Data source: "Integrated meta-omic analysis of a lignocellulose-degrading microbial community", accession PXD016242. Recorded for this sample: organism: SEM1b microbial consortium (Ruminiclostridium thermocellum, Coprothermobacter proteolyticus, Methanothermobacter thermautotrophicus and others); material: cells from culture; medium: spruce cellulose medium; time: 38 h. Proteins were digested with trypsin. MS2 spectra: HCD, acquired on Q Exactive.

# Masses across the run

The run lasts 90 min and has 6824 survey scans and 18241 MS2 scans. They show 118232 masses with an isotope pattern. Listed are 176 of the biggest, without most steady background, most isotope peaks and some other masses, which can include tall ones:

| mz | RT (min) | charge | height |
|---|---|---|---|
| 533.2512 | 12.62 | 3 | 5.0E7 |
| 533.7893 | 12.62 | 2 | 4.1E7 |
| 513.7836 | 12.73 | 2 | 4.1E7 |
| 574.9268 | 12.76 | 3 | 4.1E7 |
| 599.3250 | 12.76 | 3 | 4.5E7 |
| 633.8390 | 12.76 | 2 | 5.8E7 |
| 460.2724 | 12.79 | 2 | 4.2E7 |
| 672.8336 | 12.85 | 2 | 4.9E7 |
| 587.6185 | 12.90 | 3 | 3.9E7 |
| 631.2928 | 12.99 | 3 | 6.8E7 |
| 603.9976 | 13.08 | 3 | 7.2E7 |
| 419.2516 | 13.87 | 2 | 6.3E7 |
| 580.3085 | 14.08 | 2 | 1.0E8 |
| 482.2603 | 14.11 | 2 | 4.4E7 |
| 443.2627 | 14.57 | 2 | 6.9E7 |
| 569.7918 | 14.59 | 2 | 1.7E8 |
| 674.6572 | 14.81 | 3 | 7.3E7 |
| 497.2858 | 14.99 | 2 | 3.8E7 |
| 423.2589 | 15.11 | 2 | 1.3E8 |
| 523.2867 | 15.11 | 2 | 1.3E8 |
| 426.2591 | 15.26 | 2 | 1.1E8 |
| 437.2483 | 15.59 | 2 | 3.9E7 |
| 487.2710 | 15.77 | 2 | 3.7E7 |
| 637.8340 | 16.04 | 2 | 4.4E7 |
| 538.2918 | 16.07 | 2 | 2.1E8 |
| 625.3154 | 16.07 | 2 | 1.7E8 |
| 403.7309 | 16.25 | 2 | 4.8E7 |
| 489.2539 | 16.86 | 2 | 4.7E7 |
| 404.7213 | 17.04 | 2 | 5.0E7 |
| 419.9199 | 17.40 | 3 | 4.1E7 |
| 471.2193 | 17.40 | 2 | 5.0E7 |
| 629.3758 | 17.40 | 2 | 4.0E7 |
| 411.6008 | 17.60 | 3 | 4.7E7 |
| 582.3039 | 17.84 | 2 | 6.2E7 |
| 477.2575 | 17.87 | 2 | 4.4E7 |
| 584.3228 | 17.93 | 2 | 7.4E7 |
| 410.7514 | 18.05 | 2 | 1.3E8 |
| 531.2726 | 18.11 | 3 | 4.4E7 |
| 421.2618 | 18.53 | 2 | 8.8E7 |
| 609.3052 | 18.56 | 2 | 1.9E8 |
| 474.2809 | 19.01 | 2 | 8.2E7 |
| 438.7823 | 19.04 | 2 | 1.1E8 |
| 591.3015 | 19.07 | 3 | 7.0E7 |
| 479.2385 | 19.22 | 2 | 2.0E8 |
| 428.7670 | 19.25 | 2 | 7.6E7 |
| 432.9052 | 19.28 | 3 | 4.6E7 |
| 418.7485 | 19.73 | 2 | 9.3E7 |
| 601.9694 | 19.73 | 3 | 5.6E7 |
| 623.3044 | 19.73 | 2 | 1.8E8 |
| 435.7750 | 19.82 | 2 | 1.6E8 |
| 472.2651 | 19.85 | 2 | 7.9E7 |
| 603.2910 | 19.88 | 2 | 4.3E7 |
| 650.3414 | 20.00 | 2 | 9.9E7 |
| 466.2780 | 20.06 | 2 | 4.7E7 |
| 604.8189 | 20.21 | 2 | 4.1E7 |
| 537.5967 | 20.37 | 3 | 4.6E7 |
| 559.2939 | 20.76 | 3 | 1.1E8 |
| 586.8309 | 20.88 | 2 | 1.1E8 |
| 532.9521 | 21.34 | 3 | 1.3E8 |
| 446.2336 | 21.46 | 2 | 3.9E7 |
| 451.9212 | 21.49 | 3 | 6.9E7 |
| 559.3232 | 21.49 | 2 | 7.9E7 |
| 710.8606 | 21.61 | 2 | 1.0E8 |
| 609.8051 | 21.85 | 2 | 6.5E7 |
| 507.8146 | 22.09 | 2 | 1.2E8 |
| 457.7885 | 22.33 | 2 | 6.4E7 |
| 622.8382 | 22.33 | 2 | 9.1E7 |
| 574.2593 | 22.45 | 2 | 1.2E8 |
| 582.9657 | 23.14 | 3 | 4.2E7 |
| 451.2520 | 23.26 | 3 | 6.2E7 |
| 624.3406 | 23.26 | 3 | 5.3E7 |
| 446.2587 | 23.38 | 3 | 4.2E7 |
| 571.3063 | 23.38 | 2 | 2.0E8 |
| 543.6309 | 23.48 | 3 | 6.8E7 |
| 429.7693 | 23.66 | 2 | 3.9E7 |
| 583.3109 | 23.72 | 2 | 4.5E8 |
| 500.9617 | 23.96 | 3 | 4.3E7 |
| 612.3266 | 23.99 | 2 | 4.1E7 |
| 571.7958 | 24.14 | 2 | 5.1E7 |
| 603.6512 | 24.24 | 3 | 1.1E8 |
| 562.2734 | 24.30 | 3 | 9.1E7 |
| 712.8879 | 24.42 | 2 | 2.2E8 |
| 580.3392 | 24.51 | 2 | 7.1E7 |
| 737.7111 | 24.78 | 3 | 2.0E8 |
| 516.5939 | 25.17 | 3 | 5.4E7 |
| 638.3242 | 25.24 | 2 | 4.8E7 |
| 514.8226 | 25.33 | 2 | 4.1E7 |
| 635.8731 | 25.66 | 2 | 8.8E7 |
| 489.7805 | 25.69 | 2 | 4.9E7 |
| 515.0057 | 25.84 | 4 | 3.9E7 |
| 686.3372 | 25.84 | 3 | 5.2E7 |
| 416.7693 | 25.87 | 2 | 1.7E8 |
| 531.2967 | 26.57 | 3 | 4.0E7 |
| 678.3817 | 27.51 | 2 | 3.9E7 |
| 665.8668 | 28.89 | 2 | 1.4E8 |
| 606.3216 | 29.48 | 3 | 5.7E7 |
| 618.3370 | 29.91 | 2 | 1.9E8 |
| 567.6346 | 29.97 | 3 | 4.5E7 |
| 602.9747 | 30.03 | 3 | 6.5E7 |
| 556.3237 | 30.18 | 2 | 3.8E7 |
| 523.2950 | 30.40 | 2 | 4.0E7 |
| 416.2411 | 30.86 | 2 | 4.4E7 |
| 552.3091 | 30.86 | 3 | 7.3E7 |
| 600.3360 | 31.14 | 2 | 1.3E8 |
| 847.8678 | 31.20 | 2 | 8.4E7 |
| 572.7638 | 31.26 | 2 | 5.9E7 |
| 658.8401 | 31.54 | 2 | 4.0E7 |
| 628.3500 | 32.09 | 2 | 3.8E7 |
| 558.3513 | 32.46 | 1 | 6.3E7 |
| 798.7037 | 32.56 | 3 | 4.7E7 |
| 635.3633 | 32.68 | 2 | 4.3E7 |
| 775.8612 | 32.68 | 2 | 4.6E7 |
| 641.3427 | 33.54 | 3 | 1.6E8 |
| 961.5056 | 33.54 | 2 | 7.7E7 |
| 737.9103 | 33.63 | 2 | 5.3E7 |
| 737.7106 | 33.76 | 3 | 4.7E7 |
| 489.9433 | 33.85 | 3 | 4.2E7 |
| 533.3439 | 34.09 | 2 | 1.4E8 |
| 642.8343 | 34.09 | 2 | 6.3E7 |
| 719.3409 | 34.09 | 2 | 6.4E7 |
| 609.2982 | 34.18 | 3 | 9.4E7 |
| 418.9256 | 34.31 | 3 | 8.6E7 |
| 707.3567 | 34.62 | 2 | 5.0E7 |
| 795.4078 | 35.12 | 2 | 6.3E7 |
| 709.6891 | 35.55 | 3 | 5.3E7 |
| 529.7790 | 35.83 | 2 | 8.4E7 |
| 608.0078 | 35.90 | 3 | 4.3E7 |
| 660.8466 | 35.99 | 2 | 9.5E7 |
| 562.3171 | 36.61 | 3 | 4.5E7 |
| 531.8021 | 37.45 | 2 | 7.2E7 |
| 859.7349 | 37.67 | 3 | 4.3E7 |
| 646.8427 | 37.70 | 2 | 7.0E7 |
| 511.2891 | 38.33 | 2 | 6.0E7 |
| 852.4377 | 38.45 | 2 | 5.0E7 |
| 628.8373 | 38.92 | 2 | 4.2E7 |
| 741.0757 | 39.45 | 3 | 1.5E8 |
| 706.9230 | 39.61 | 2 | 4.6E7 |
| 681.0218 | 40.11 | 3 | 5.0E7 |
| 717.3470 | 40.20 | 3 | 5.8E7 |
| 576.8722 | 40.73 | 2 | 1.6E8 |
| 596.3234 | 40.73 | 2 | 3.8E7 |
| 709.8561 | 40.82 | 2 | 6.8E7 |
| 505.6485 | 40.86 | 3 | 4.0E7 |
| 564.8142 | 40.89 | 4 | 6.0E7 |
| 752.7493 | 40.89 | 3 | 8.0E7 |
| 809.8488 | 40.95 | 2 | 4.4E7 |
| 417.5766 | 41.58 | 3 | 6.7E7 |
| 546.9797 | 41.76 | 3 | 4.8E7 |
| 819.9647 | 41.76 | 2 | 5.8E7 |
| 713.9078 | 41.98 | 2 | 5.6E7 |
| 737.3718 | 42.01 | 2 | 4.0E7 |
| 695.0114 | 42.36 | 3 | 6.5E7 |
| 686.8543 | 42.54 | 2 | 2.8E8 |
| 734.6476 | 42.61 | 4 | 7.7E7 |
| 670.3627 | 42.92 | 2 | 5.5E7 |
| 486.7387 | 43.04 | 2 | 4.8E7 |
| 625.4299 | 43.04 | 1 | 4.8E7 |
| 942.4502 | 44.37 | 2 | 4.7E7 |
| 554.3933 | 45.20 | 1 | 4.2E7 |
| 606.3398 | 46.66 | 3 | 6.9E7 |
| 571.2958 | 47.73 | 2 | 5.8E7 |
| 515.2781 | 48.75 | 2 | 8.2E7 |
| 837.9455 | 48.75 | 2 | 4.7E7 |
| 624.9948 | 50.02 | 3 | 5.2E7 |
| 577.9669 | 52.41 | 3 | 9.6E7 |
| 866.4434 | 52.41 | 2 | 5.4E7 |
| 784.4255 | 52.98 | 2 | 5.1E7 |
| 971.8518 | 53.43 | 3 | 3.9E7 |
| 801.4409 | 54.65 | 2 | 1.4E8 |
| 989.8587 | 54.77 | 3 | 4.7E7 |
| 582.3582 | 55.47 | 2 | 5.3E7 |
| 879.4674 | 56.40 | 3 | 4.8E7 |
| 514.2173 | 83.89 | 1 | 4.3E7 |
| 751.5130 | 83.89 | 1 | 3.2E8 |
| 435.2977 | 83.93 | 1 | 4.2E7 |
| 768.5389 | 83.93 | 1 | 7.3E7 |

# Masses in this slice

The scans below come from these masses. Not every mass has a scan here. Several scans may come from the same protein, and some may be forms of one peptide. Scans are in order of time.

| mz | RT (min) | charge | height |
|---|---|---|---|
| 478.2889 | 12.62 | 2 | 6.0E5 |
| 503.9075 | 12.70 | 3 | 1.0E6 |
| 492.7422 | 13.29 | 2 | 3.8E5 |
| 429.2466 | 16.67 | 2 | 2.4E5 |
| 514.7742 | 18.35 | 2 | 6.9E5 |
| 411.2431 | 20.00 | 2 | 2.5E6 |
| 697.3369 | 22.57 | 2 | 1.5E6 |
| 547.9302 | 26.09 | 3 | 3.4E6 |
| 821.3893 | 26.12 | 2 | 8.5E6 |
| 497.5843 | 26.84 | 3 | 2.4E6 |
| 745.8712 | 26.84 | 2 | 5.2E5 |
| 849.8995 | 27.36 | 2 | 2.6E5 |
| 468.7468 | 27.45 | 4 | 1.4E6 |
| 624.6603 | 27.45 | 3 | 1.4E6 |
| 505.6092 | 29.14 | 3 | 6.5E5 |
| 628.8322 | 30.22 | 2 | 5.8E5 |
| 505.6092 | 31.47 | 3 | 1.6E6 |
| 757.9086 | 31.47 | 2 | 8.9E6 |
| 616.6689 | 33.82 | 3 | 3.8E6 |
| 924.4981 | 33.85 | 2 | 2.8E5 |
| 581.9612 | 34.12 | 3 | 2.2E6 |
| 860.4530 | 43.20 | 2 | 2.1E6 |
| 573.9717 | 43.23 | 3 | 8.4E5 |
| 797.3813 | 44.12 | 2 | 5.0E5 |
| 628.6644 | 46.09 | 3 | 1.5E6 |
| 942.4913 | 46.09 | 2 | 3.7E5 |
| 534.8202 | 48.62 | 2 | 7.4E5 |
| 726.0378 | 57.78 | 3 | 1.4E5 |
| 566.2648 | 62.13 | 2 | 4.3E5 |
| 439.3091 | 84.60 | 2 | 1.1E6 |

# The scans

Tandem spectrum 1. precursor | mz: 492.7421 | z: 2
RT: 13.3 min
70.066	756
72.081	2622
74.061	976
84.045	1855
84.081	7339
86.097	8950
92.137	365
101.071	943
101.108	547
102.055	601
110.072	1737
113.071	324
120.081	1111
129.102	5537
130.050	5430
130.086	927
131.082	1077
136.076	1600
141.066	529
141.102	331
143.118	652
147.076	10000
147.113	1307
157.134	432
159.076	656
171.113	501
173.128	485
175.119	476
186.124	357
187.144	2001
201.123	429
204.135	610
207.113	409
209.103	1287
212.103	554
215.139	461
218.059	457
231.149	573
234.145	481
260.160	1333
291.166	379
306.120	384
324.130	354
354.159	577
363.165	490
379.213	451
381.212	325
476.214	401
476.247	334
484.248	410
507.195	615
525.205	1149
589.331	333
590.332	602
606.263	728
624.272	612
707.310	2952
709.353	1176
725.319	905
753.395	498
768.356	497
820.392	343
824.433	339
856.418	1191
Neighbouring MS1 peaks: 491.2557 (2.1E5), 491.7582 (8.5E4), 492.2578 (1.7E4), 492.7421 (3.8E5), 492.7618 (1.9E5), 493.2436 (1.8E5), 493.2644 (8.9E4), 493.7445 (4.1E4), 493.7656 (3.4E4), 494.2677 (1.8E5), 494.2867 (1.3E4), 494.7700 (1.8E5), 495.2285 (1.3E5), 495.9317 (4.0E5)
Annotated peaks:
147.08 y1
260.16 y2
209.10 b2
324.13 b3
525.21 b5
624.27 b6
725.32 b7
363.17 b7++
130.05 y1-NH3
306.12 b3-H2O
507.20 b5-H2O
606.26 b6-H2O
707.31 b7-H2O
354.16 b7-H2O++
820.39 b8-H2O
173.13 internal VT-CO
187.14 internal TI-CO
201.12 internal VT
215.14 internal TI
72.08 Imm-V
74.06 Imm-T
84.05 Imm-Q-NH3
86.10 Imm-L/I
101.07 Imm-Q
110.07 Imm-H
Assignment: HADNSVTIQ 99%

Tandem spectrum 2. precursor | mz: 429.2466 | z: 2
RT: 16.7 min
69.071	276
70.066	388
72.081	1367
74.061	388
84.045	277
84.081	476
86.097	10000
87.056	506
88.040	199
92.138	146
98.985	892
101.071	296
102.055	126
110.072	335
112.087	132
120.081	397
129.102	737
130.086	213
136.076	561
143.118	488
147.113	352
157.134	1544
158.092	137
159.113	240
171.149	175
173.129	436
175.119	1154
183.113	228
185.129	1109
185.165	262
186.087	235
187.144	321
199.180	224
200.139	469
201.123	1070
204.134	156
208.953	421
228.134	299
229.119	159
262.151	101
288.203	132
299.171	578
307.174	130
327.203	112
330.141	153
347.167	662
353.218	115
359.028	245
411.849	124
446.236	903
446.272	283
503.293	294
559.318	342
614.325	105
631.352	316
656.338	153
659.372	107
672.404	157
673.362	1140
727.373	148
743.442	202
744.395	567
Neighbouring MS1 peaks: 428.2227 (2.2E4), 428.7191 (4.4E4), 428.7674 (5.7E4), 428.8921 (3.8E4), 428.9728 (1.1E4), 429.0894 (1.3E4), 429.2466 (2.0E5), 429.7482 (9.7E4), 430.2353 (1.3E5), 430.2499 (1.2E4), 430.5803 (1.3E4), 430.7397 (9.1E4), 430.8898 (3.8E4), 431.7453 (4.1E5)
Annotated peaks:
175.12 y1
347.17 y3
446.24 y4
559.32 y5
673.36 y6
744.40 y7
185.13 b2
299.17 b3
158.09 y1-NH3
330.14 y3-NH3
656.34 y6-NH3
727.37 y7-NH3
157.13 a2
186.09 internal AN
200.14 internal NL-CO
228.13 internal NL
327.20 internal NLV
72.08 Imm-V
86.10 Imm-L/I
87.06 Imm-N
88.04 Imm-D
112.09 Imm-R-NH3
Assignment: IANLVGDR 99%

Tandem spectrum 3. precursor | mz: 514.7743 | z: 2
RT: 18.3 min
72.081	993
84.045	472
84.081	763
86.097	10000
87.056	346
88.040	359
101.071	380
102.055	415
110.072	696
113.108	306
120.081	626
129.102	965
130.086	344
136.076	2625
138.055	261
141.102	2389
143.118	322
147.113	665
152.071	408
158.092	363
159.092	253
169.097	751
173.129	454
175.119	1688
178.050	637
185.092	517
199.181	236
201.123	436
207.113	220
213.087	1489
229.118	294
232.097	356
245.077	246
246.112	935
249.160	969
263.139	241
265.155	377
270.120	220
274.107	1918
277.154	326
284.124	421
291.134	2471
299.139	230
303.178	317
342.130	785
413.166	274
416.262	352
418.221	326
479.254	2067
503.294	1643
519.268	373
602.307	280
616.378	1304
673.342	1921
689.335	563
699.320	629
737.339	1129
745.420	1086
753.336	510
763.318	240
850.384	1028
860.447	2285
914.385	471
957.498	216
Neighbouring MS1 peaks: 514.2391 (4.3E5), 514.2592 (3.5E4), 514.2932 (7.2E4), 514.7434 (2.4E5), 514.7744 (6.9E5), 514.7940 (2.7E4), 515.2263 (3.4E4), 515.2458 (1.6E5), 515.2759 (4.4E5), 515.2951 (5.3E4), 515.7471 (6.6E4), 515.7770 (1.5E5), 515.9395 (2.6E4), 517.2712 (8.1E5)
Annotated peaks:
175.12 y1
303.18 y2
416.26 y3
503.29 y4
616.38 y5
745.42 y6
860.45 y7
957.50 y8
479.25 y8++
169.10 b2
284.12 b3
413.17 b4
158.09 y1-NH3
141.10 a2
173.13 internal LS-CO
185.09 internal PD-CO
201.12 internal LS
213.09 internal PD
245.08 internal DE
342.13 internal PDE
84.05 Imm-E-H2O
86.10 Imm-L/I
88.04 Imm-D
101.07 Imm-Q
102.06 Imm-E
Assignment: APDELSLQR 99%

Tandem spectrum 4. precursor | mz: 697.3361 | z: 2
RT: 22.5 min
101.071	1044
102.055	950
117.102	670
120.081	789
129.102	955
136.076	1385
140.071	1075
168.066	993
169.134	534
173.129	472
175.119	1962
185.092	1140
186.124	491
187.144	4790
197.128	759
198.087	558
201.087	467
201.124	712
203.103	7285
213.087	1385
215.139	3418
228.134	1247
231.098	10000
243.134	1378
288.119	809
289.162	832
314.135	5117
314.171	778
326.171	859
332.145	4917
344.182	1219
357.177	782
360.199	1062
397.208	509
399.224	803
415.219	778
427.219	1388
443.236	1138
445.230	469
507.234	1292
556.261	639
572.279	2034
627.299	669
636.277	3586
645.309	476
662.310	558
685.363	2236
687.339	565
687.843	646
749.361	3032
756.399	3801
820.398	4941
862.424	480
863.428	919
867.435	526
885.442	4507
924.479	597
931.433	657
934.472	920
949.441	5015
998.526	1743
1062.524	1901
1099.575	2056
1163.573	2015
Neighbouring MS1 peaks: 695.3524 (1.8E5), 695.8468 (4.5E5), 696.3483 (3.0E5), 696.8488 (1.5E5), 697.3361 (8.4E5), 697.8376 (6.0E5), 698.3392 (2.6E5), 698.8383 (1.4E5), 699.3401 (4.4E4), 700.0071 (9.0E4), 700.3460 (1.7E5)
Annotated peaks:
175.12 y1
289.16 y2
360.20 y3
507.23 y4
636.28 y5
749.36 y6
820.40 y7
949.44 y8
1062.52 y9
1163.57 y10
231.10 b2
332.15 b3
445.23 b4
645.31 b6
443.24 y4-CH4SO
572.28 y5-CH4SO
685.36 y6-CH4SO
756.40 y7-CH4SO
885.44 y8-CH4SO
931.43 y8-H2O
998.53 y9-CH4SO
1099.58 y10-CH4SO
213.09 b2-H2O
314.14 b3-H2O
427.22 b4-H2O
556.26 b5-H2O
627.30 b6-H2O
203.10 a2
187.14 internal TL-CO
197.13 internal TL-H2O
201.09 internal EA
215.14 internal TL
243.13 internal LE
314.17 internal LEA
326.17 internal ETL-H2O
344.18 internal ETL
415.22 internal TLEA
102.06 Imm-E
Assignment: TETLEAIEM[Oxidation]ANR 99%

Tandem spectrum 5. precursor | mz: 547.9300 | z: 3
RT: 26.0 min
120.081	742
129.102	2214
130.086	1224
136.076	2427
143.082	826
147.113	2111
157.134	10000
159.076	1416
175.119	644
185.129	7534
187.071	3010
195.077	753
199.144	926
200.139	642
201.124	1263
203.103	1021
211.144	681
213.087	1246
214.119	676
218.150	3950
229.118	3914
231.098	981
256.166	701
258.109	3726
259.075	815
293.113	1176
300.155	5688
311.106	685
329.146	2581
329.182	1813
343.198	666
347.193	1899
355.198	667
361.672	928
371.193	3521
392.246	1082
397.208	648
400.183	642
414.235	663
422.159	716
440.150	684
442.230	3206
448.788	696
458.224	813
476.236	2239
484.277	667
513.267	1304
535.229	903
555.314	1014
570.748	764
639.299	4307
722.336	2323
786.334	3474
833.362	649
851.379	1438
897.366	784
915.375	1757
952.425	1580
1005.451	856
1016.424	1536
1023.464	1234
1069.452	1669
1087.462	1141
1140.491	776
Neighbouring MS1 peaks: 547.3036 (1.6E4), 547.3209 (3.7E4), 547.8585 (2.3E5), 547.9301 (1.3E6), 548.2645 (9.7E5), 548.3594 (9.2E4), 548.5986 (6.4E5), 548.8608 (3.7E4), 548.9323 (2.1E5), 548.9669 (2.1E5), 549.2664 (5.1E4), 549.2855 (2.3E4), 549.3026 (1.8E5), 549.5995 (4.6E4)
Annotated peaks:
147.11 y1
218.15 y2
347.19 y3
476.24 y4
639.30 y5
786.33 y6
915.38 y7
1016.42 y8
1087.46 y9
185.13 b2
484.28 b5
555.31 b6
129.10 y1-H2O
130.09 y1-NH3
200.14 y2-H2O
201.12 y2-NH3
329.18 y3-H2O
458.22 y4-H2O
722.34 y6-CH4SO
851.38 y7-CH4SO
897.37 y7-H2O
952.43 y8-CH4SO
1023.46 y9-CH4SO
1069.45 y9-H2O
535.23 y9-H2O++
1140.49 y10-H2O
570.75 y10-H2O++
157.13 a2
143.08 internal AA
159.08 internal DA-CO
187.07 internal DA
203.10 internal TE-CO
213.09 internal TE-H2O
214.12 internal AAA
229.12 internal ID
231.10 internal TE
258.11 internal DAA
293.11 internal YE
300.16 internal AID
311.11 internal M[Oxidation]Y
329.15 internal DAAA
371.19 internal AIDA
422.16 internal YEE
440.15 internal EM[Oxidation]Y
136.08 Imm-Y
Assignment: LAIDAAATEM[Oxidation]YEEAK 99%

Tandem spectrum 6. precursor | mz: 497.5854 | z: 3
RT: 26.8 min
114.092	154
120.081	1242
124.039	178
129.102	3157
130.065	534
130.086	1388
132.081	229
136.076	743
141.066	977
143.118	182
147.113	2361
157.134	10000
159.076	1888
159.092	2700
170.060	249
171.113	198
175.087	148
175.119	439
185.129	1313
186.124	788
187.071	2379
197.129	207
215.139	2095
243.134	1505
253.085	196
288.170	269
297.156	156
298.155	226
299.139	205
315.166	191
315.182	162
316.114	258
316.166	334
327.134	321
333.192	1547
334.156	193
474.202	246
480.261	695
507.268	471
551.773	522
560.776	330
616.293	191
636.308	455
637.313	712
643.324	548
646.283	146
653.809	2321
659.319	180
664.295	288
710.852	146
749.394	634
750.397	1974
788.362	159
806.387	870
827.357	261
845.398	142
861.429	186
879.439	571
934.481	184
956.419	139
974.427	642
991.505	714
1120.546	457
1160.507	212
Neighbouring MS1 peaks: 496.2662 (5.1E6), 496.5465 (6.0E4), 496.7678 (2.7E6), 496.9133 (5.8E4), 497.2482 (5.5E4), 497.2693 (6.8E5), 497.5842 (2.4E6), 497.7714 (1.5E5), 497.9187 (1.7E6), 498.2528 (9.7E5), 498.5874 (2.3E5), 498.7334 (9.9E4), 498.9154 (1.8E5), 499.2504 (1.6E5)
Annotated peaks:
147.11 y1
333.19 y2
480.26 y3
643.32 y4
806.39 y5
934.48 y6
991.51 y7
1120.55 y8
560.78 y8++
653.81 y10++
185.13 b2
129.10 y1-H2O
130.09 y1-NH3
315.18 y2-H2O
316.17 y2-NH3
551.77 y8-H2O++
616.29 y9-H2O++
157.13 a2
143.12 internal IG-CO
159.08 internal GE-CO
171.11 internal IG
186.12 internal GK
187.07 internal GE
297.16 internal EGK-H2O
299.14 internal YY-CO
315.17 internal EGK
316.11 internal GEE
327.13 internal YY
334.16 internal FW
474.20 internal YYF
120.08 Imm-F
136.08 Imm-Y
159.09 Imm-W
Assignment: AIGEEGKYYFWK 99%

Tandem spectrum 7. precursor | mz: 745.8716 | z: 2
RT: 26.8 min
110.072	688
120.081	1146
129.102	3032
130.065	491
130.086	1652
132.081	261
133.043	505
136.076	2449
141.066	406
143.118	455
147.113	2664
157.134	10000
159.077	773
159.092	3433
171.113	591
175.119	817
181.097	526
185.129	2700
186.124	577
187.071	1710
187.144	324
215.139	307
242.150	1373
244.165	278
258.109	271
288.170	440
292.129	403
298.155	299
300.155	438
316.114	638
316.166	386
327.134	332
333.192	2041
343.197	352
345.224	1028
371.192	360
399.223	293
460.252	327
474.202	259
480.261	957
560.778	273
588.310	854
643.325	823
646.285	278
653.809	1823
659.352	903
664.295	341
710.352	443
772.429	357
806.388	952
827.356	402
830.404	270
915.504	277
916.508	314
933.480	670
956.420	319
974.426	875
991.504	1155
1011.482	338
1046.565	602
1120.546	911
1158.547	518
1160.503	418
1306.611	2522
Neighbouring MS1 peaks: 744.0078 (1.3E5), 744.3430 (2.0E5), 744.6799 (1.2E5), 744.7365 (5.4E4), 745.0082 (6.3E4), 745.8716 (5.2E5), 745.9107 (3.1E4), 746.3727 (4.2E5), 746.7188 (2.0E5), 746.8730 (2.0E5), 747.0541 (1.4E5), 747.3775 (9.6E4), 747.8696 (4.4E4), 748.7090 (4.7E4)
The same neutral mass as scan 6, in a different charge state and at about the same time. The peaks in common include scan 6's y2, y3, y4, y5, y7, y8, y8++ and y10++.
Annotated peaks:
147.11 y1
333.19 y2
480.26 y3
643.33 y4
806.39 y5
991.50 y7
1120.55 y8
560.78 y8++
1306.61 y10
653.81 y10++
710.35 y11++
185.13 b2
242.15 b3
371.19 b4
1011.48 b9
1158.55 b10
129.10 y1-H2O
130.09 y1-NH3
316.17 y2-NH3
830.40 b8-H2O
157.13 a2
343.20 a4
143.12 internal IG-CO
159.08 internal GE-CO
171.11 internal IG
186.12 internal GK
187.07 internal GE
300.16 internal IGE
316.11 internal GEE
327.13 internal YY
474.20 internal YYF
120.08 Imm-F
136.08 Imm-Y
159.09 Imm-W
Assignment: AIGEEGKYYFWK 99%

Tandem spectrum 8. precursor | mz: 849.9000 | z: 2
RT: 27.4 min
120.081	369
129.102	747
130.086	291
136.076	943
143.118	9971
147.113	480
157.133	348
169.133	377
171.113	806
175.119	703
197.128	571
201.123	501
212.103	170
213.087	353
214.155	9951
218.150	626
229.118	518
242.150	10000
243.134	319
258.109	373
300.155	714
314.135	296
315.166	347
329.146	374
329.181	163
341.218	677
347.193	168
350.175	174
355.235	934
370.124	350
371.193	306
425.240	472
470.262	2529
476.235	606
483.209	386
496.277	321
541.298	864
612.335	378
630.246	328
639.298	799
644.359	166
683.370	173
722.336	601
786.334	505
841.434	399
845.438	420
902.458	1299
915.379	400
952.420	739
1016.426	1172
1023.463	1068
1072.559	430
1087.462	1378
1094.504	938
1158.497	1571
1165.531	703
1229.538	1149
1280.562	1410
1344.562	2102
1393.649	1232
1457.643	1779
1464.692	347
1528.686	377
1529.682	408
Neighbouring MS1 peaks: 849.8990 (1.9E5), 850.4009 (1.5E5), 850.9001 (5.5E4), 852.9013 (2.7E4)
Compared with scan 5, the neutral mass is about 57.02 Da heavier. Shared peaks include scan 5's y2, y3, y4, y5, y6, y7, y8 and y9. Shifted by that mass: that scan's b2 to 242.15, b5 to 541.30, b6 to 612.34.
Annotated peaks:
147.11 y1
218.15 y2
347.19 y3
476.24 y4
639.30 y5
786.33 y6
915.38 y7
1016.43 y8
1087.46 y9
1158.50 y10
1229.54 y11
1344.56 y12
1457.64 y13
1528.69 y14
171.11 b1
242.15 b2
355.24 b3
470.26 b4
541.30 b5
612.34 b6
683.37 b7
129.10 y1-H2O
130.09 y1-NH3
201.12 y2-NH3
329.18 y3-H2O
722.34 y6-CH4SO
952.42 y8-CH4SO
1023.46 y9-CH4SO
1094.50 y10-CH4SO
1165.53 y11-CH4SO
1280.56 y12-CH4SO
1393.65 y13-CH4SO
1464.69 y14-CH4SO
143.12 a1
214.16 a2
229.12 internal ID
258.11 internal DAA
300.16 internal AID
315.17 internal AAAT
329.15 internal DAAA
371.19 internal AIDA
136.08 Imm-Y
1529.68 y14 isotope
Assignment: [Carbamidomethyl]-LAIDAAATEM[Oxidation]YEEAK 85%

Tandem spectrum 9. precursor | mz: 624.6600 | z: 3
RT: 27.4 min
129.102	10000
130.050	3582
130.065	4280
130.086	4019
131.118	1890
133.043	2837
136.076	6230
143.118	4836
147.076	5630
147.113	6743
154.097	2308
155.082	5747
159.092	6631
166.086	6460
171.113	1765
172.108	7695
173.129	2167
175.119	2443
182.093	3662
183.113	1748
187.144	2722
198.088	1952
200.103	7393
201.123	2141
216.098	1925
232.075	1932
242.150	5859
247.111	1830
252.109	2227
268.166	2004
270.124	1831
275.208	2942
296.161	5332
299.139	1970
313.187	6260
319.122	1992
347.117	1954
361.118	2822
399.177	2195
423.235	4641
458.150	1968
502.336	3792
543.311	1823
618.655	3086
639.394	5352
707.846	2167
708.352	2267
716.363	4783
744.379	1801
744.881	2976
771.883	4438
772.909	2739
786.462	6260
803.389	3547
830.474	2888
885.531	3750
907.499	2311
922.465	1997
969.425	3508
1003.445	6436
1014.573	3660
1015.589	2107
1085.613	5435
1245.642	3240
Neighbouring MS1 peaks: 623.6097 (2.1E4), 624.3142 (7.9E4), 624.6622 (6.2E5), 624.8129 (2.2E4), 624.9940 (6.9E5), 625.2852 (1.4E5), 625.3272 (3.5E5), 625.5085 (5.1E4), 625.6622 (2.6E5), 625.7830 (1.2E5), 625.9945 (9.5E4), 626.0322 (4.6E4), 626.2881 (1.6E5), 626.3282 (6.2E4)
Annotated peaks:
147.11 y1
275.21 y2
502.34 y4
639.39 y5
786.46 y6
885.53 y7
1014.57 y8
1085.61 y9
543.31 y9++
1245.64 y10
716.36 y11++
200.10 b2
313.19 b3
129.10 y1-H2O
130.09 y1-NH3
707.85 y11-NH3++
771.88 y12-NH3++
182.09 b2-H2O
296.16 b3-NH3
423.24 b4-H2O
969.43 b8-H2O
172.11 a2
618.66 prec-H2O+++
232.08 internal C[Carbamidomethyl]A
242.15 internal LQ
252.11 internal HN
319.12 internal WC[Carbamidomethyl]-CO
347.12 internal WC[Carbamidomethyl]
361.12 internal C[Carbamidomethyl]AE
399.18 internal FHN
133.04 Imm-C(cam)
159.09 Imm-W
708.35 y11-NH3++ isotope
Assignment: QALQWC[Carbamidomethyl]AEVFHNLKK 99%

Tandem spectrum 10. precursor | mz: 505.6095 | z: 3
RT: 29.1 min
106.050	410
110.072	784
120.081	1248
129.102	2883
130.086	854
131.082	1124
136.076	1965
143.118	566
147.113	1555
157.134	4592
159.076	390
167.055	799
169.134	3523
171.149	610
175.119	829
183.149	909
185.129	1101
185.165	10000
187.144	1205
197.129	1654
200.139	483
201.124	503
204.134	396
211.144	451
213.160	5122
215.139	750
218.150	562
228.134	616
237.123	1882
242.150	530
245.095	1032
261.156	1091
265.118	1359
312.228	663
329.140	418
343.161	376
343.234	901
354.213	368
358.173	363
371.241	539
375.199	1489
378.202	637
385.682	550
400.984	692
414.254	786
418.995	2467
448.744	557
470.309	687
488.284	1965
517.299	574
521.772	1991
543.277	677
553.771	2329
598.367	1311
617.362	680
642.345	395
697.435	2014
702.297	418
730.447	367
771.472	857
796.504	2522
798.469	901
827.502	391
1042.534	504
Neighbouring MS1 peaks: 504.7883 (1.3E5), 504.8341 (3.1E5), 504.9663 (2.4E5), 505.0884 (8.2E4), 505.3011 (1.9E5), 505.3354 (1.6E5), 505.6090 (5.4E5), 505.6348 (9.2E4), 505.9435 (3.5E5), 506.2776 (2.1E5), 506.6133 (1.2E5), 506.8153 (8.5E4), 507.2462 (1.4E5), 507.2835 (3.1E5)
Annotated peaks:
147.11 y1
204.13 y2
261.16 y3
131.08 y3++
375.20 y4
488.28 y5
553.77 y10++
213.16 b2
129.10 y1-H2O
130.09 y1-NH3
358.17 y4-NH3
1042.53 y10-CH4SO
521.77 y10-CH4SO++
185.17 a2
702.30 internal PVPM[Oxidation]M[Oxidation]N
Assignment: VLPVPM[Oxidation]M[Oxidation]NIINGGK 75%; VLPVPM[Oxidation]M[Oxidation]NILNGGK 20%

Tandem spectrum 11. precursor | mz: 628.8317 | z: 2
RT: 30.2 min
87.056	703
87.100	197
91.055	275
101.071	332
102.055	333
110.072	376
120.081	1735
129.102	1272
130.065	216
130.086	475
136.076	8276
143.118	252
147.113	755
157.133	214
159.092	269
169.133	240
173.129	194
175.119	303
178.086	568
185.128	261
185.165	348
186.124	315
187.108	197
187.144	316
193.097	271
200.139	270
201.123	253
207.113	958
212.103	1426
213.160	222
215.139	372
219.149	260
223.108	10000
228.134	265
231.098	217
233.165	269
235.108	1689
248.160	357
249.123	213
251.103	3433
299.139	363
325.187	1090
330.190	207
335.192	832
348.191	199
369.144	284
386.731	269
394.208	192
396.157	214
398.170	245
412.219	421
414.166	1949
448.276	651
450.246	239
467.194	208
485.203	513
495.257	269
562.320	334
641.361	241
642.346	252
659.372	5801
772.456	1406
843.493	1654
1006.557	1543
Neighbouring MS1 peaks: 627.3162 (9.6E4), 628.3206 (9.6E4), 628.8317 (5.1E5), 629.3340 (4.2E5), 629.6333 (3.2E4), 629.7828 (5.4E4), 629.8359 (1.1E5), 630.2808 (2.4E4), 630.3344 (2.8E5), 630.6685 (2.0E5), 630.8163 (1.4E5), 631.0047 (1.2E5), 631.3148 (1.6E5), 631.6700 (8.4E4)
Annotated peaks:
147.11 y1
248.16 y2
335.19 y3
448.28 y4
562.32 y5
659.37 y6
330.19 y6++
772.46 y7
386.73 y7++
843.49 y8
1006.56 y9
251.10 b2
414.17 b3
485.20 b4
129.10 y1-H2O
130.09 y1-NH3
641.36 y6-H2O
642.35 y6-NH3
396.16 b3-H2O
467.19 b4-H2O
223.11 a2
157.13 internal AL-CO
173.13 internal LS-CO
185.13 internal AL
200.14 internal NL-CO
201.12 internal LS
207.11 internal YA-CO
212.10 internal PN
228.13 internal NL
235.11 internal YA
325.19 internal LPN
348.19 internal YAL
398.17 internal YYA
412.22 internal PNLS
87.06 Imm-N
136.08 Imm-Y
Assignment: SYYALPNLSTK 99%

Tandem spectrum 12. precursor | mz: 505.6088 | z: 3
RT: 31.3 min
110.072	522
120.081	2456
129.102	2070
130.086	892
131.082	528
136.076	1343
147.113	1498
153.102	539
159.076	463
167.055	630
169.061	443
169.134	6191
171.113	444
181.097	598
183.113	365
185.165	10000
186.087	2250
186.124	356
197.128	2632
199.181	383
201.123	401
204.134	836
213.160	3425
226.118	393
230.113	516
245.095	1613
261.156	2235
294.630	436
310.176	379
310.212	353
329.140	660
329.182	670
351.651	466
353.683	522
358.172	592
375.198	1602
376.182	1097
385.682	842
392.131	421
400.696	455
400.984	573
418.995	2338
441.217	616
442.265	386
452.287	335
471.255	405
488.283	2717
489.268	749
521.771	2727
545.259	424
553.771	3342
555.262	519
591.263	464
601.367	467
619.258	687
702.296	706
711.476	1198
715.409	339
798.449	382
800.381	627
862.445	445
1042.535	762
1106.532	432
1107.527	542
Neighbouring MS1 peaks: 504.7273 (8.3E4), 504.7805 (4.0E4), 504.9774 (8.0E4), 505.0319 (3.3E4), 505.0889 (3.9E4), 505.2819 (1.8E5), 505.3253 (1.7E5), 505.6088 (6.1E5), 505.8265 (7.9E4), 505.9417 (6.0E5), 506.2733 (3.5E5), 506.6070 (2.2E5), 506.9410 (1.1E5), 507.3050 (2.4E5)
Annotated peaks:
147.11 y1
204.13 y2
261.16 y3
131.08 y3++
375.20 y4
488.28 y5
601.37 y6
715.41 y7
862.45 y8
1106.53 y10
553.77 y10++
213.16 b2
310.21 b3
129.10 y1-H2O
130.09 y1-NH3
186.12 y2-H2O
358.17 y4-NH3
471.26 y5-NH3
798.45 y8-CH4SO
1042.54 y10-CH4SO
521.77 y10-CH4SO++
545.26 y10-NH3++
185.17 a2
169.13 internal PV-CO
197.13 internal PV
245.10 internal PM[Oxidation]
392.13 internal PM[Oxidation]M[Oxidation]
441.22 internal PVPM[Oxidation]
619.26 internal PM[Oxidation]M[Oxidation]NI
702.30 internal PVPM[Oxidation]M[Oxidation]N
1107.53 y10 isotope
Assignment: VLPVPM[Oxidation]M[Oxidation]NIINGGK 75%; VLPVPM[Oxidation]M[Oxidation]NILNGGK 20%

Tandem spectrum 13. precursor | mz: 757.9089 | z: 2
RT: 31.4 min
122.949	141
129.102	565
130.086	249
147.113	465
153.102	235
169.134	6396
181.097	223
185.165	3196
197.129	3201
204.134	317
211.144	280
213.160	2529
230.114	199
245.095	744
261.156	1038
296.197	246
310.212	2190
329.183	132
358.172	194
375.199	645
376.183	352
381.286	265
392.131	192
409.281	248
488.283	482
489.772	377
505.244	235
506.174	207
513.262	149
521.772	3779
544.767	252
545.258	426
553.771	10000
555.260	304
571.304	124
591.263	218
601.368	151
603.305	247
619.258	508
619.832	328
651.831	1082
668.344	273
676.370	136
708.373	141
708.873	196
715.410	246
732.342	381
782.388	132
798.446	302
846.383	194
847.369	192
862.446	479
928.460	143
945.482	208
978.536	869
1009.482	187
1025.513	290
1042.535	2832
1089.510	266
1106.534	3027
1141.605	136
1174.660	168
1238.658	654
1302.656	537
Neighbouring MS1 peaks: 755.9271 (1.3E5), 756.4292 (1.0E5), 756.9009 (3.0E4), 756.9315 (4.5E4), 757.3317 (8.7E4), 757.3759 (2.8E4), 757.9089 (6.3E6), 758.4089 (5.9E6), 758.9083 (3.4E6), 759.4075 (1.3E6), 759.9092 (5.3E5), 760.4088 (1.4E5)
Annotated peaks:
147.11 y1
204.13 y2
261.16 y3
375.20 y4
488.28 y5
601.37 y6
715.41 y7
862.45 y8
1009.48 y9
505.24 y9++
1106.53 y10
553.77 y10++
603.31 y11++
1302.66 y12
651.83 y12++
708.37 y13++
213.16 b2
310.21 b3
409.28 b4
129.10 y1-H2O
130.09 y1-NH3
358.17 y4-NH3
798.45 y8-CH4SO
945.48 y9-CH4SO
1042.54 y10-CH4SO
1089.51 y10-NH3
521.77 y10-CH4SO++
545.26 y10-NH3++
1141.61 y11-CH4SO
571.30 y11-CH4SO++
1238.66 y12-CH4SO
619.83 y12-CH4SO++
676.37 y13-CH4SO++
782.39 b7-H2O
185.17 a2
381.29 a4
169.13 internal PV-CO
197.13 internal PV
211.14 internal LP
245.10 internal PM[Oxidation]
392.13 internal PM[Oxidation]M[Oxidation]
506.17 internal PM[Oxidation]M[Oxidation]N
619.26 internal PM[Oxidation]M[Oxidation]NI
732.34 internal PM[Oxidation]M[Oxidation]NII
708.87 y13++ isotope
Assignment: VLPVPM[Oxidation]M[Oxidation]NIINGGK 75%; VLPVPM[Oxidation]M[Oxidation]NILNGGK 20%

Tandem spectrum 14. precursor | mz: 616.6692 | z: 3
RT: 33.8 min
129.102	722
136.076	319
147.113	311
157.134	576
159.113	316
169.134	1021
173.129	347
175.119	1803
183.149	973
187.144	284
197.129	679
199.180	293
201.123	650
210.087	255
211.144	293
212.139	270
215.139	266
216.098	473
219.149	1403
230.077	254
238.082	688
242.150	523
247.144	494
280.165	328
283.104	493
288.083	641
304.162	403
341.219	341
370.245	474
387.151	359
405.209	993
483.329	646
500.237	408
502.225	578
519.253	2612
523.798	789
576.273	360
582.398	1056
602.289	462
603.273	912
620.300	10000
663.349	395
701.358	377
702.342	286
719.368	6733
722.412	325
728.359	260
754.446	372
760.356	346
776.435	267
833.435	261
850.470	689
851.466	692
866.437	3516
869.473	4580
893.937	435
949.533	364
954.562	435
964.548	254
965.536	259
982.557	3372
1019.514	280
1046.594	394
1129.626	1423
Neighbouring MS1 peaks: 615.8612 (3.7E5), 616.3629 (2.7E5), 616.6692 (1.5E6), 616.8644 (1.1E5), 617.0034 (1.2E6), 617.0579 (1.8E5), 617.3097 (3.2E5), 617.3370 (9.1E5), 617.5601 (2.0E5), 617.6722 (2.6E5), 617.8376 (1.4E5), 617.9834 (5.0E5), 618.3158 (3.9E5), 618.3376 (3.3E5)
Annotated peaks:
175.12 y1
304.16 y2
405.21 y3
519.25 y4
620.30 y5
719.37 y6
866.44 y7
370.25 b3
483.33 b4
582.40 b5
754.45 b7
869.47 b8
982.56 b9
1129.63 b10
502.23 y4-NH3
602.29 y5-H2O
603.27 y5-NH3
701.36 y6-H2O
702.34 y6-NH3
851.47 b8-H2O
964.55 b9-H2O
965.54 b9-NH3
954.56 a9
173.13 internal VT-CO
201.12 internal VT
216.10 internal TN
219.15 internal FV-CO
242.15 internal IQ
247.14 internal FV
288.08 internal GDD
341.22 internal QLV
387.15 internal VGDD
Assignment: KIQLVGDDLFVTNTER 99%

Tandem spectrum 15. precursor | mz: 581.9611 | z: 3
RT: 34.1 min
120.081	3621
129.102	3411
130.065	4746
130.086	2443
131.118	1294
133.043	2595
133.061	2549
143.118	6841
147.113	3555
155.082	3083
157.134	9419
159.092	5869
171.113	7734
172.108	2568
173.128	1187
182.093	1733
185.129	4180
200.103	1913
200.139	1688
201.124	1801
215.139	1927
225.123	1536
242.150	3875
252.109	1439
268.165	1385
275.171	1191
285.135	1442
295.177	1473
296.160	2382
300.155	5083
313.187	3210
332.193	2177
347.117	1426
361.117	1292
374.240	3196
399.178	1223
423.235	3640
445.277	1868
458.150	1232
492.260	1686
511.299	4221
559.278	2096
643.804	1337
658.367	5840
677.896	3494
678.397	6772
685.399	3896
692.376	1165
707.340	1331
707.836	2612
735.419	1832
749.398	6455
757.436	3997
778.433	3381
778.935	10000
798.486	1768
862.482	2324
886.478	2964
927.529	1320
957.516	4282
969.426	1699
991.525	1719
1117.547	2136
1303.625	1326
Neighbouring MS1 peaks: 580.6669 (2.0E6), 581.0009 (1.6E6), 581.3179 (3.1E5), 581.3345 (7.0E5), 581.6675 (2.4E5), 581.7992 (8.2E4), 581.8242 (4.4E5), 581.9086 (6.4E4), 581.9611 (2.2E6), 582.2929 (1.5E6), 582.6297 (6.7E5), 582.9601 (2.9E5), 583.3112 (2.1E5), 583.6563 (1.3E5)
Compared with scan 9, this peptide measures about 128.10 Da lighter. The peaks in common include scan 9's b2, b3 and y1. Shifted by that mass: that scan's y4 to 374.24 (y3 here), y5 to 511.30 (y4 here), y6 to 658.37 (y5 here), y7 to 757.44 (y6 here), y8 to 886.48 (y7 here).
Annotated peaks:
147.11 y1
374.24 y3
511.30 y4
658.37 y5
757.44 y6
886.48 y7
957.52 y8
1117.55 y9
559.28 y9++
1303.63 y10
200.10 b2
313.19 b3
129.10 y1-H2O
130.09 y1-NH3
643.80 y10-NH3++
707.34 y11-H2O++
707.84 y11-NH3++
182.09 b2-H2O
295.18 b3-H2O
296.16 b3-NH3
423.24 b4-H2O
969.43 b8-H2O
172.11 a2
300.16 internal AEV
361.12 internal C[Carbamidomethyl]AE
399.18 internal FHN
120.08 Imm-F
133.04 Imm-C(cam)
159.09 Imm-W
Assignment: QALQWC[Carbamidomethyl]AEVFHNLK 99%

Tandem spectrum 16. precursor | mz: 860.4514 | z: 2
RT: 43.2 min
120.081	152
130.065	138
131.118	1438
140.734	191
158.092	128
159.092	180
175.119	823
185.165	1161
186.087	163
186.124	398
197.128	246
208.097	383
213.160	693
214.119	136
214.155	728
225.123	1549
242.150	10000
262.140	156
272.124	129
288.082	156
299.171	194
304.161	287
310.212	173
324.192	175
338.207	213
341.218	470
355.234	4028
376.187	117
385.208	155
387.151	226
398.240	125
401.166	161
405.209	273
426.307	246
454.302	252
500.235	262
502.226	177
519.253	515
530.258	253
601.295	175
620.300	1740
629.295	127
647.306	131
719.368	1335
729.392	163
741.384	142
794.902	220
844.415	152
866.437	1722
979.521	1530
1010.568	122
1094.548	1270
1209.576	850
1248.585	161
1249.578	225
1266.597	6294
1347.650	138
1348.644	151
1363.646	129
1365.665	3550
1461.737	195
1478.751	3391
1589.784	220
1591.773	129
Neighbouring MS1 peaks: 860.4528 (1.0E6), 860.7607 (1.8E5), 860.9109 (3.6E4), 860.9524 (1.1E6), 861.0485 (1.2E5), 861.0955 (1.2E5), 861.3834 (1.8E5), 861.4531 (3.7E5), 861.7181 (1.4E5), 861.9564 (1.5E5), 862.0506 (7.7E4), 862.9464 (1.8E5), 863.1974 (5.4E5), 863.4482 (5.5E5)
Against scan 14, the neutral mass is about 128.10 Da lighter. Shared peaks include scan 14's y1, y2, y3, y4, y5, y6 and y7. Shifted by that mass: scan 14's b3 to 242.15 (b2 here), b4 to 355.23 (b3 here), b5 to 454.30 (b4 here), b8 to 741.38 (b7 here).
Annotated peaks:
175.12 y1
304.16 y2
405.21 y3
519.25 y4
620.30 y5
719.37 y6
866.44 y7
979.52 y8
1094.55 y9
1209.58 y10
1266.60 y11
1365.67 y12
1478.75 y13
242.15 b2
355.23 b3
454.30 b4
741.38 b7
158.09 y1-NH3
502.23 y4-NH3
1248.59 y11-H2O
1249.58 y11-NH3
1347.65 y12-H2O
1348.64 y12-NH3
1589.78 y14-NH3
794.90 y14-H2O++
225.12 b2-NH3
338.21 b3-NH3
214.16 a2
426.31 a4
185.17 internal LV-CO
213.16 internal LV
272.12 internal VGD
288.08 internal GDD
341.22 internal QLV
376.19 internal DLF
385.21 internal LVGD
387.15 internal VGDD
398.24 internal QLVG
401.17 internal GDDL
120.08 Imm-F
Assignment: IQLVGDDLFVTNTER 99%

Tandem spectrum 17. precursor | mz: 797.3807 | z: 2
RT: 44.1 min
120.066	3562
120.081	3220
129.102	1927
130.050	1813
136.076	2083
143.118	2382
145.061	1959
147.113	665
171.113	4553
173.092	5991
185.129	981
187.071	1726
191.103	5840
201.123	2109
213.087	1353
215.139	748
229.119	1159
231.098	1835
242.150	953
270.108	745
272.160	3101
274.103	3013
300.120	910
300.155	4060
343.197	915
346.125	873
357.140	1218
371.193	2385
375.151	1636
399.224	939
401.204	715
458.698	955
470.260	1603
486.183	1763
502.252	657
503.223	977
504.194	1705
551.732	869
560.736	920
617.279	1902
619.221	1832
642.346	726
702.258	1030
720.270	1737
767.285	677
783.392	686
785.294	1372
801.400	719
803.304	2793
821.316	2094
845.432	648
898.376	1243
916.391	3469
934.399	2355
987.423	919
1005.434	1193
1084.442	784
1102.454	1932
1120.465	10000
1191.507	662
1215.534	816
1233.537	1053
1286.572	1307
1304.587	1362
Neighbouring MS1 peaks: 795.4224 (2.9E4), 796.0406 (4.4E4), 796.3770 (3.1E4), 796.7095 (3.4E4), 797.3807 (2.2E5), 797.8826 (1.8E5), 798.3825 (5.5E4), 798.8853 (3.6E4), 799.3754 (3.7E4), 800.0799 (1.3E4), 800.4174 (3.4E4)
Annotated peaks:
120.07 y1
191.10 y2
145.06 b2
274.10 b3
375.15 b4
504.19 b5
619.22 b6
720.27 b7
821.32 b8
934.40 b9
1005.43 b10
1120.47 b11
1233.54 b12
1304.59 b13
173.09 y2-H2O
272.16 y3-H2O
343.20 y4-H2O
642.35 y7-H2O
357.14 b4-H2O
486.18 b5-H2O
702.26 b7-H2O
803.30 b8-H2O
916.39 b9-H2O
987.42 b10-H2O
1102.45 b11-H2O
1215.53 b12-H2O
1286.57 b13-H2O
143.12 internal AV-CO
171.11 internal AV
185.13 internal IA
187.07 internal GE
201.12 internal DI-CO
213.09 internal ET-H2O
215.14 internal TI
229.12 internal DI
231.10 internal ET
242.15 internal AVA
300.16 internal IAD
346.13 internal TED
371.19 internal ADIA
399.22 internal DIAV
401.20 internal TIAD
Assignment: SGETEDTTIADIAVAT 99%

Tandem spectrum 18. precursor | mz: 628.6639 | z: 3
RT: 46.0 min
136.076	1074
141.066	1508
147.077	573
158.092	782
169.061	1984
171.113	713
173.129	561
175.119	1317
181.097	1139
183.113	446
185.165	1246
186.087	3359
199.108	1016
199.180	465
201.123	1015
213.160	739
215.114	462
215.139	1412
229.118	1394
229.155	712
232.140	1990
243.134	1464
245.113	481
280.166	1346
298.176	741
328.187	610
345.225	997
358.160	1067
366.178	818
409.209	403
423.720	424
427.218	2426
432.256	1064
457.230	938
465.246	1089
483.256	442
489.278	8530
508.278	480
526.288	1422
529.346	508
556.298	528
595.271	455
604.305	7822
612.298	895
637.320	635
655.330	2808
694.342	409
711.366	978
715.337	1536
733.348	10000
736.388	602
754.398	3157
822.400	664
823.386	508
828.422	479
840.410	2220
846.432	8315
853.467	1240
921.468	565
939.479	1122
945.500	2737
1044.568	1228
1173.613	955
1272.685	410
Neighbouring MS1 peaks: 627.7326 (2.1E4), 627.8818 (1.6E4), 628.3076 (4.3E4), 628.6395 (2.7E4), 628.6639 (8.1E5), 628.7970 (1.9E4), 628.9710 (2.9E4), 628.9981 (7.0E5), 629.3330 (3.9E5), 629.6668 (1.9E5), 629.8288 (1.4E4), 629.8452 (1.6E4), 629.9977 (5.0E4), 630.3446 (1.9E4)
Annotated peaks: none
Assignment: no peptide assigned

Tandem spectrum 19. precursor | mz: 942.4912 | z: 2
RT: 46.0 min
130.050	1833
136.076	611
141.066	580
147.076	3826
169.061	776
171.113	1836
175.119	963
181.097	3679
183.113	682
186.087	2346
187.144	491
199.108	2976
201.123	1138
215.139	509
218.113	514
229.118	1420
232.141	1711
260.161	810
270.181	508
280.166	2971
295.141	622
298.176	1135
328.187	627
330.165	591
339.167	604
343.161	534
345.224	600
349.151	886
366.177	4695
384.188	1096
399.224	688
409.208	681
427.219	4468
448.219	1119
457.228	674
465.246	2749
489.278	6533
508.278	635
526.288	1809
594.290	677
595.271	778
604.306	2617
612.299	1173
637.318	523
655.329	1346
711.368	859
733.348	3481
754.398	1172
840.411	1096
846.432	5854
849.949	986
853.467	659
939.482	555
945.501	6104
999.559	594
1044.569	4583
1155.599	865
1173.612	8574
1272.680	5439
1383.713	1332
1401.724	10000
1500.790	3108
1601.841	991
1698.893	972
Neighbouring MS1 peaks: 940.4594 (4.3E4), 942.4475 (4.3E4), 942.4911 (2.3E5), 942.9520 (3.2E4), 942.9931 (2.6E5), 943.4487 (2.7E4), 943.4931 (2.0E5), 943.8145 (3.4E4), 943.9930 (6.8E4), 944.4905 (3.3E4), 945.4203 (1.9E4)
Annotated peaks: none
Assignment: unassigned

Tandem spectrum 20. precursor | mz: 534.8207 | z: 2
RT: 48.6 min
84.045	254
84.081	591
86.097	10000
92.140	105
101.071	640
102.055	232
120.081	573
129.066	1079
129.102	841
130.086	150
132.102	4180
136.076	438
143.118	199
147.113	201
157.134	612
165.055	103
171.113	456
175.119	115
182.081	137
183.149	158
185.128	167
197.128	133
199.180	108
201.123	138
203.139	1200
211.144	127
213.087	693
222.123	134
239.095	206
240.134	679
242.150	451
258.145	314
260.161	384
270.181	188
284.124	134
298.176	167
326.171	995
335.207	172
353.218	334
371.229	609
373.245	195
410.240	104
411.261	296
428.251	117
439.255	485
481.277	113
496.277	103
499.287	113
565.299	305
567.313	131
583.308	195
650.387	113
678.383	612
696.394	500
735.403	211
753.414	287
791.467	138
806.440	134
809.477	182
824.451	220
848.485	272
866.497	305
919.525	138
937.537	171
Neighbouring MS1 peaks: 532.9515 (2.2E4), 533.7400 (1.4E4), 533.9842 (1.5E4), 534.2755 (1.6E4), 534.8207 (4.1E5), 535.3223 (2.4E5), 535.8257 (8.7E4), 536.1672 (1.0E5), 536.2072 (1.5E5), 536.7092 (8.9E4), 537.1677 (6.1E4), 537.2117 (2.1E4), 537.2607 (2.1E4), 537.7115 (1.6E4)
Annotated peaks:
132.10 y1
203.14 y2
260.16 y3
373.25 y4
258.15 b2
371.23 b3
583.31 b5
696.39 b6
809.48 b7
866.50 b8
937.54 b9
185.13 y2-H2O
242.15 y3-H2O
240.13 b2-H2O
353.22 b3-H2O
565.30 b5-H2O
678.38 b6-H2O
791.47 b7-H2O
848.49 b8-H2O
919.53 b9-H2O
102.06 a1
101.07 internal GA-CO
129.07 internal GA
143.12 internal LG-CO
171.11 internal LG
183.15 internal LP-CO
211.14 internal LP
213.09 internal PD
326.17 internal LPD
439.26 internal LPDI
496.28 internal PDILG
567.31 internal PDILGA
84.05 Imm-E-H2O
84.08 Imm-K-NH3
86.10 Imm-L/I
Assignment: EKLPDILGAL 99%

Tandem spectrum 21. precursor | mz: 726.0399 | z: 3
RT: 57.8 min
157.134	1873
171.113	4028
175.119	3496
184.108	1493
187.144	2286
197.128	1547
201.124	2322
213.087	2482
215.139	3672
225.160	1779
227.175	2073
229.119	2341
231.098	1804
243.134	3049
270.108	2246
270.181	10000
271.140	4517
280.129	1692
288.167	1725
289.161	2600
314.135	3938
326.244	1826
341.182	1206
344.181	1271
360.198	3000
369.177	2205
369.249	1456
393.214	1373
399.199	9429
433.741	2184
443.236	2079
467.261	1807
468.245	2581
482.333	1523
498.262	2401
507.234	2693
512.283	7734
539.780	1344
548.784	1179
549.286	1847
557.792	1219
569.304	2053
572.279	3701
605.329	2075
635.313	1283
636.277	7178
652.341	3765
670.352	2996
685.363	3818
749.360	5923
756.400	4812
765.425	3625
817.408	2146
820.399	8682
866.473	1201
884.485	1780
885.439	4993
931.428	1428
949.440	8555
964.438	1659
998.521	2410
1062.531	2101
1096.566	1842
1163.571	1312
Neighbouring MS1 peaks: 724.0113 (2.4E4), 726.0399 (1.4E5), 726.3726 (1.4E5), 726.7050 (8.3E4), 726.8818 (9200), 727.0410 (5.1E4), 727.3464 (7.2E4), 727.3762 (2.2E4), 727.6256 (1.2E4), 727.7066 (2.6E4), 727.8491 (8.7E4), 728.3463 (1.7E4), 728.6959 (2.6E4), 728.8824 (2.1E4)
Relative to scan 4, the neutral mass is about 782.44 Da heavier. The peaks in common include that scan's y3, y4, y5, y6, y7, y8, y9 and y10.
Annotated peaks:
175.12 y1
289.16 y2
360.20 y3
507.23 y4
636.28 y5
749.36 y6
820.40 y7
949.44 y8
1062.53 y9
1163.57 y10
271.14 b2
399.20 b3
512.28 b4
569.30 b5
670.35 b6
884.49 b8
443.24 y4-CH4SO
572.28 y5-CH4SO
685.36 y6-CH4SO
756.40 y7-CH4SO
885.44 y8-CH4SO
931.43 y8-H2O
998.52 y9-CH4SO
652.34 b6-H2O
765.43 b7-H2O
866.47 b8-H2O
1096.57 b10-H2O
171.11 internal IG
187.14 internal TL-CO
197.13 internal TL-H2O
213.09 internal TE-H2O
215.14 internal TL
231.10 internal TE
243.13 internal LE
344.18 internal LTE
Assignment: [Carbamidomethyl]-VNQIGTLTETLEAIEM[Oxidation]ANR 70%

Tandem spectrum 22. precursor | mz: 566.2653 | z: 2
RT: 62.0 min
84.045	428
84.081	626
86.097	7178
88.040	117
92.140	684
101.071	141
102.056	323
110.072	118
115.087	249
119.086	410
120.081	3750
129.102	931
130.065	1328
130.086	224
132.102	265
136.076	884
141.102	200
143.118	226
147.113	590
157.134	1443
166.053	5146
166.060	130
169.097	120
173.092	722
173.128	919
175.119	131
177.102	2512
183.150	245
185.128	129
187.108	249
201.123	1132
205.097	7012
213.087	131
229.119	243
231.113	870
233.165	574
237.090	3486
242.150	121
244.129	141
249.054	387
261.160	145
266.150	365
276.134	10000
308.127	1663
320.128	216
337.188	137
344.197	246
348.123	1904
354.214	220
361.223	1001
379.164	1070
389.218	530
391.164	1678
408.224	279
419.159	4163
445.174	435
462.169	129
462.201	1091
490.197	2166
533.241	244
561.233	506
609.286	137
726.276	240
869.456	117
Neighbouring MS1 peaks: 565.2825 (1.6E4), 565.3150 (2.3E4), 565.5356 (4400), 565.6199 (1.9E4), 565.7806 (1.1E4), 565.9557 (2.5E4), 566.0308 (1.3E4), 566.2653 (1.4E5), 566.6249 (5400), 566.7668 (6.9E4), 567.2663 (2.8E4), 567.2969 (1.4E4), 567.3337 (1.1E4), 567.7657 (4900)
Annotated peaks: none
Assignment: not identified

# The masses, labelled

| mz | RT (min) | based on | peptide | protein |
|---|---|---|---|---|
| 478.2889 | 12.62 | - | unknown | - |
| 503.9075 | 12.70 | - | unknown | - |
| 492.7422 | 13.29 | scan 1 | HADNSVTIQ | eno |
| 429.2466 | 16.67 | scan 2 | IANLVGDR | Lipopolysaccharide biosynthesis protein (A3DHX0) |
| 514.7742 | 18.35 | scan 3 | APDELSLQR | polA |
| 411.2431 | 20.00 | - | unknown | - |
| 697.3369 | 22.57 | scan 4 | TETLEAIEM[Oxidation]ANR | eno |
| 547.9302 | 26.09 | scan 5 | LAIDAAATEM[Oxidation]YEEAK | eno |
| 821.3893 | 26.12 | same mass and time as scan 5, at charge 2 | LAIDAAATEM[Oxidation]YEEAK | eno |
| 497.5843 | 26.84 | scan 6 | AIGEEGKYYFWK | eno |
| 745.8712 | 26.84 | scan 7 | AIGEEGKYYFWK | eno |
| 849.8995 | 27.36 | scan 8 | [Carbamidomethyl]-LAIDAAATEM[Oxidation]YEEAK | eno |
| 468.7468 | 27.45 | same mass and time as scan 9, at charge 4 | QALQWC[Carbamidomethyl]AEVFHNLKK | eno |
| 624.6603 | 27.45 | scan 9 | QALQWC[Carbamidomethyl]AEVFHNLKK | eno |
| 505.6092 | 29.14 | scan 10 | VLPVPM[Oxidation]M[Oxidation]NIINGGK (I or L uncertain) | eno |
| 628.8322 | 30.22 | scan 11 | SYYALPNLSTK | polA |
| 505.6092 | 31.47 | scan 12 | VLPVPM[Oxidation]M[Oxidation]NIINGGK (I or L uncertain) | eno |
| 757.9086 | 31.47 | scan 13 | VLPVPM[Oxidation]M[Oxidation]NIINGGK (I or L uncertain) | eno |
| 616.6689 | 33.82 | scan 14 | KIQLVGDDLFVTNTER | eno |
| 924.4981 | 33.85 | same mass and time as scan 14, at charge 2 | KIQLVGDDLFVTNTER | eno |
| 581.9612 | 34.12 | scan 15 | QALQWC[Carbamidomethyl]AEVFHNLK | eno |
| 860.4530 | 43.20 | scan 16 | IQLVGDDLFVTNTER | eno |
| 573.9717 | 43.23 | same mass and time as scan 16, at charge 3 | IQLVGDDLFVTNTER | eno |
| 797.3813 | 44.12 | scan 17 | SGETEDTTIADIAVAT | eno |
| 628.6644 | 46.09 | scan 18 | unknown | - |
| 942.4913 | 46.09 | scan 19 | unknown | - |
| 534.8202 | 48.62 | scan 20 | EKLPDILGAL | polA |
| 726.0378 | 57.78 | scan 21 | [Carbamidomethyl]-VNQIGTLTETLEAIEM[Oxidation]ANR (uncertain) | eno, if the peptide is right |
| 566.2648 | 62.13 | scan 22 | unknown | - |
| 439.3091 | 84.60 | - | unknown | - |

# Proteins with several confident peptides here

- Scans 1, 4, 5, 6, 7, 8, 9, 10, 12, 13, 14, 15, 16 and 17: 10 peptides of Enolase (eno, L7VLP4, Thermoclostridium stercorarium). These scans cover residues 143-165, 179-193, 241-267, 315-330, 354-365 and 376-391 of its 438 residues. Scan 21 may belong here too.
- Scans 3, 11 and 20: 3 peptides of DNA polymerase I (polA, B5Y8H3, Coprothermobacter proteolyticus). These scans cover residues 16-26 and 78-96 of its 370 residues.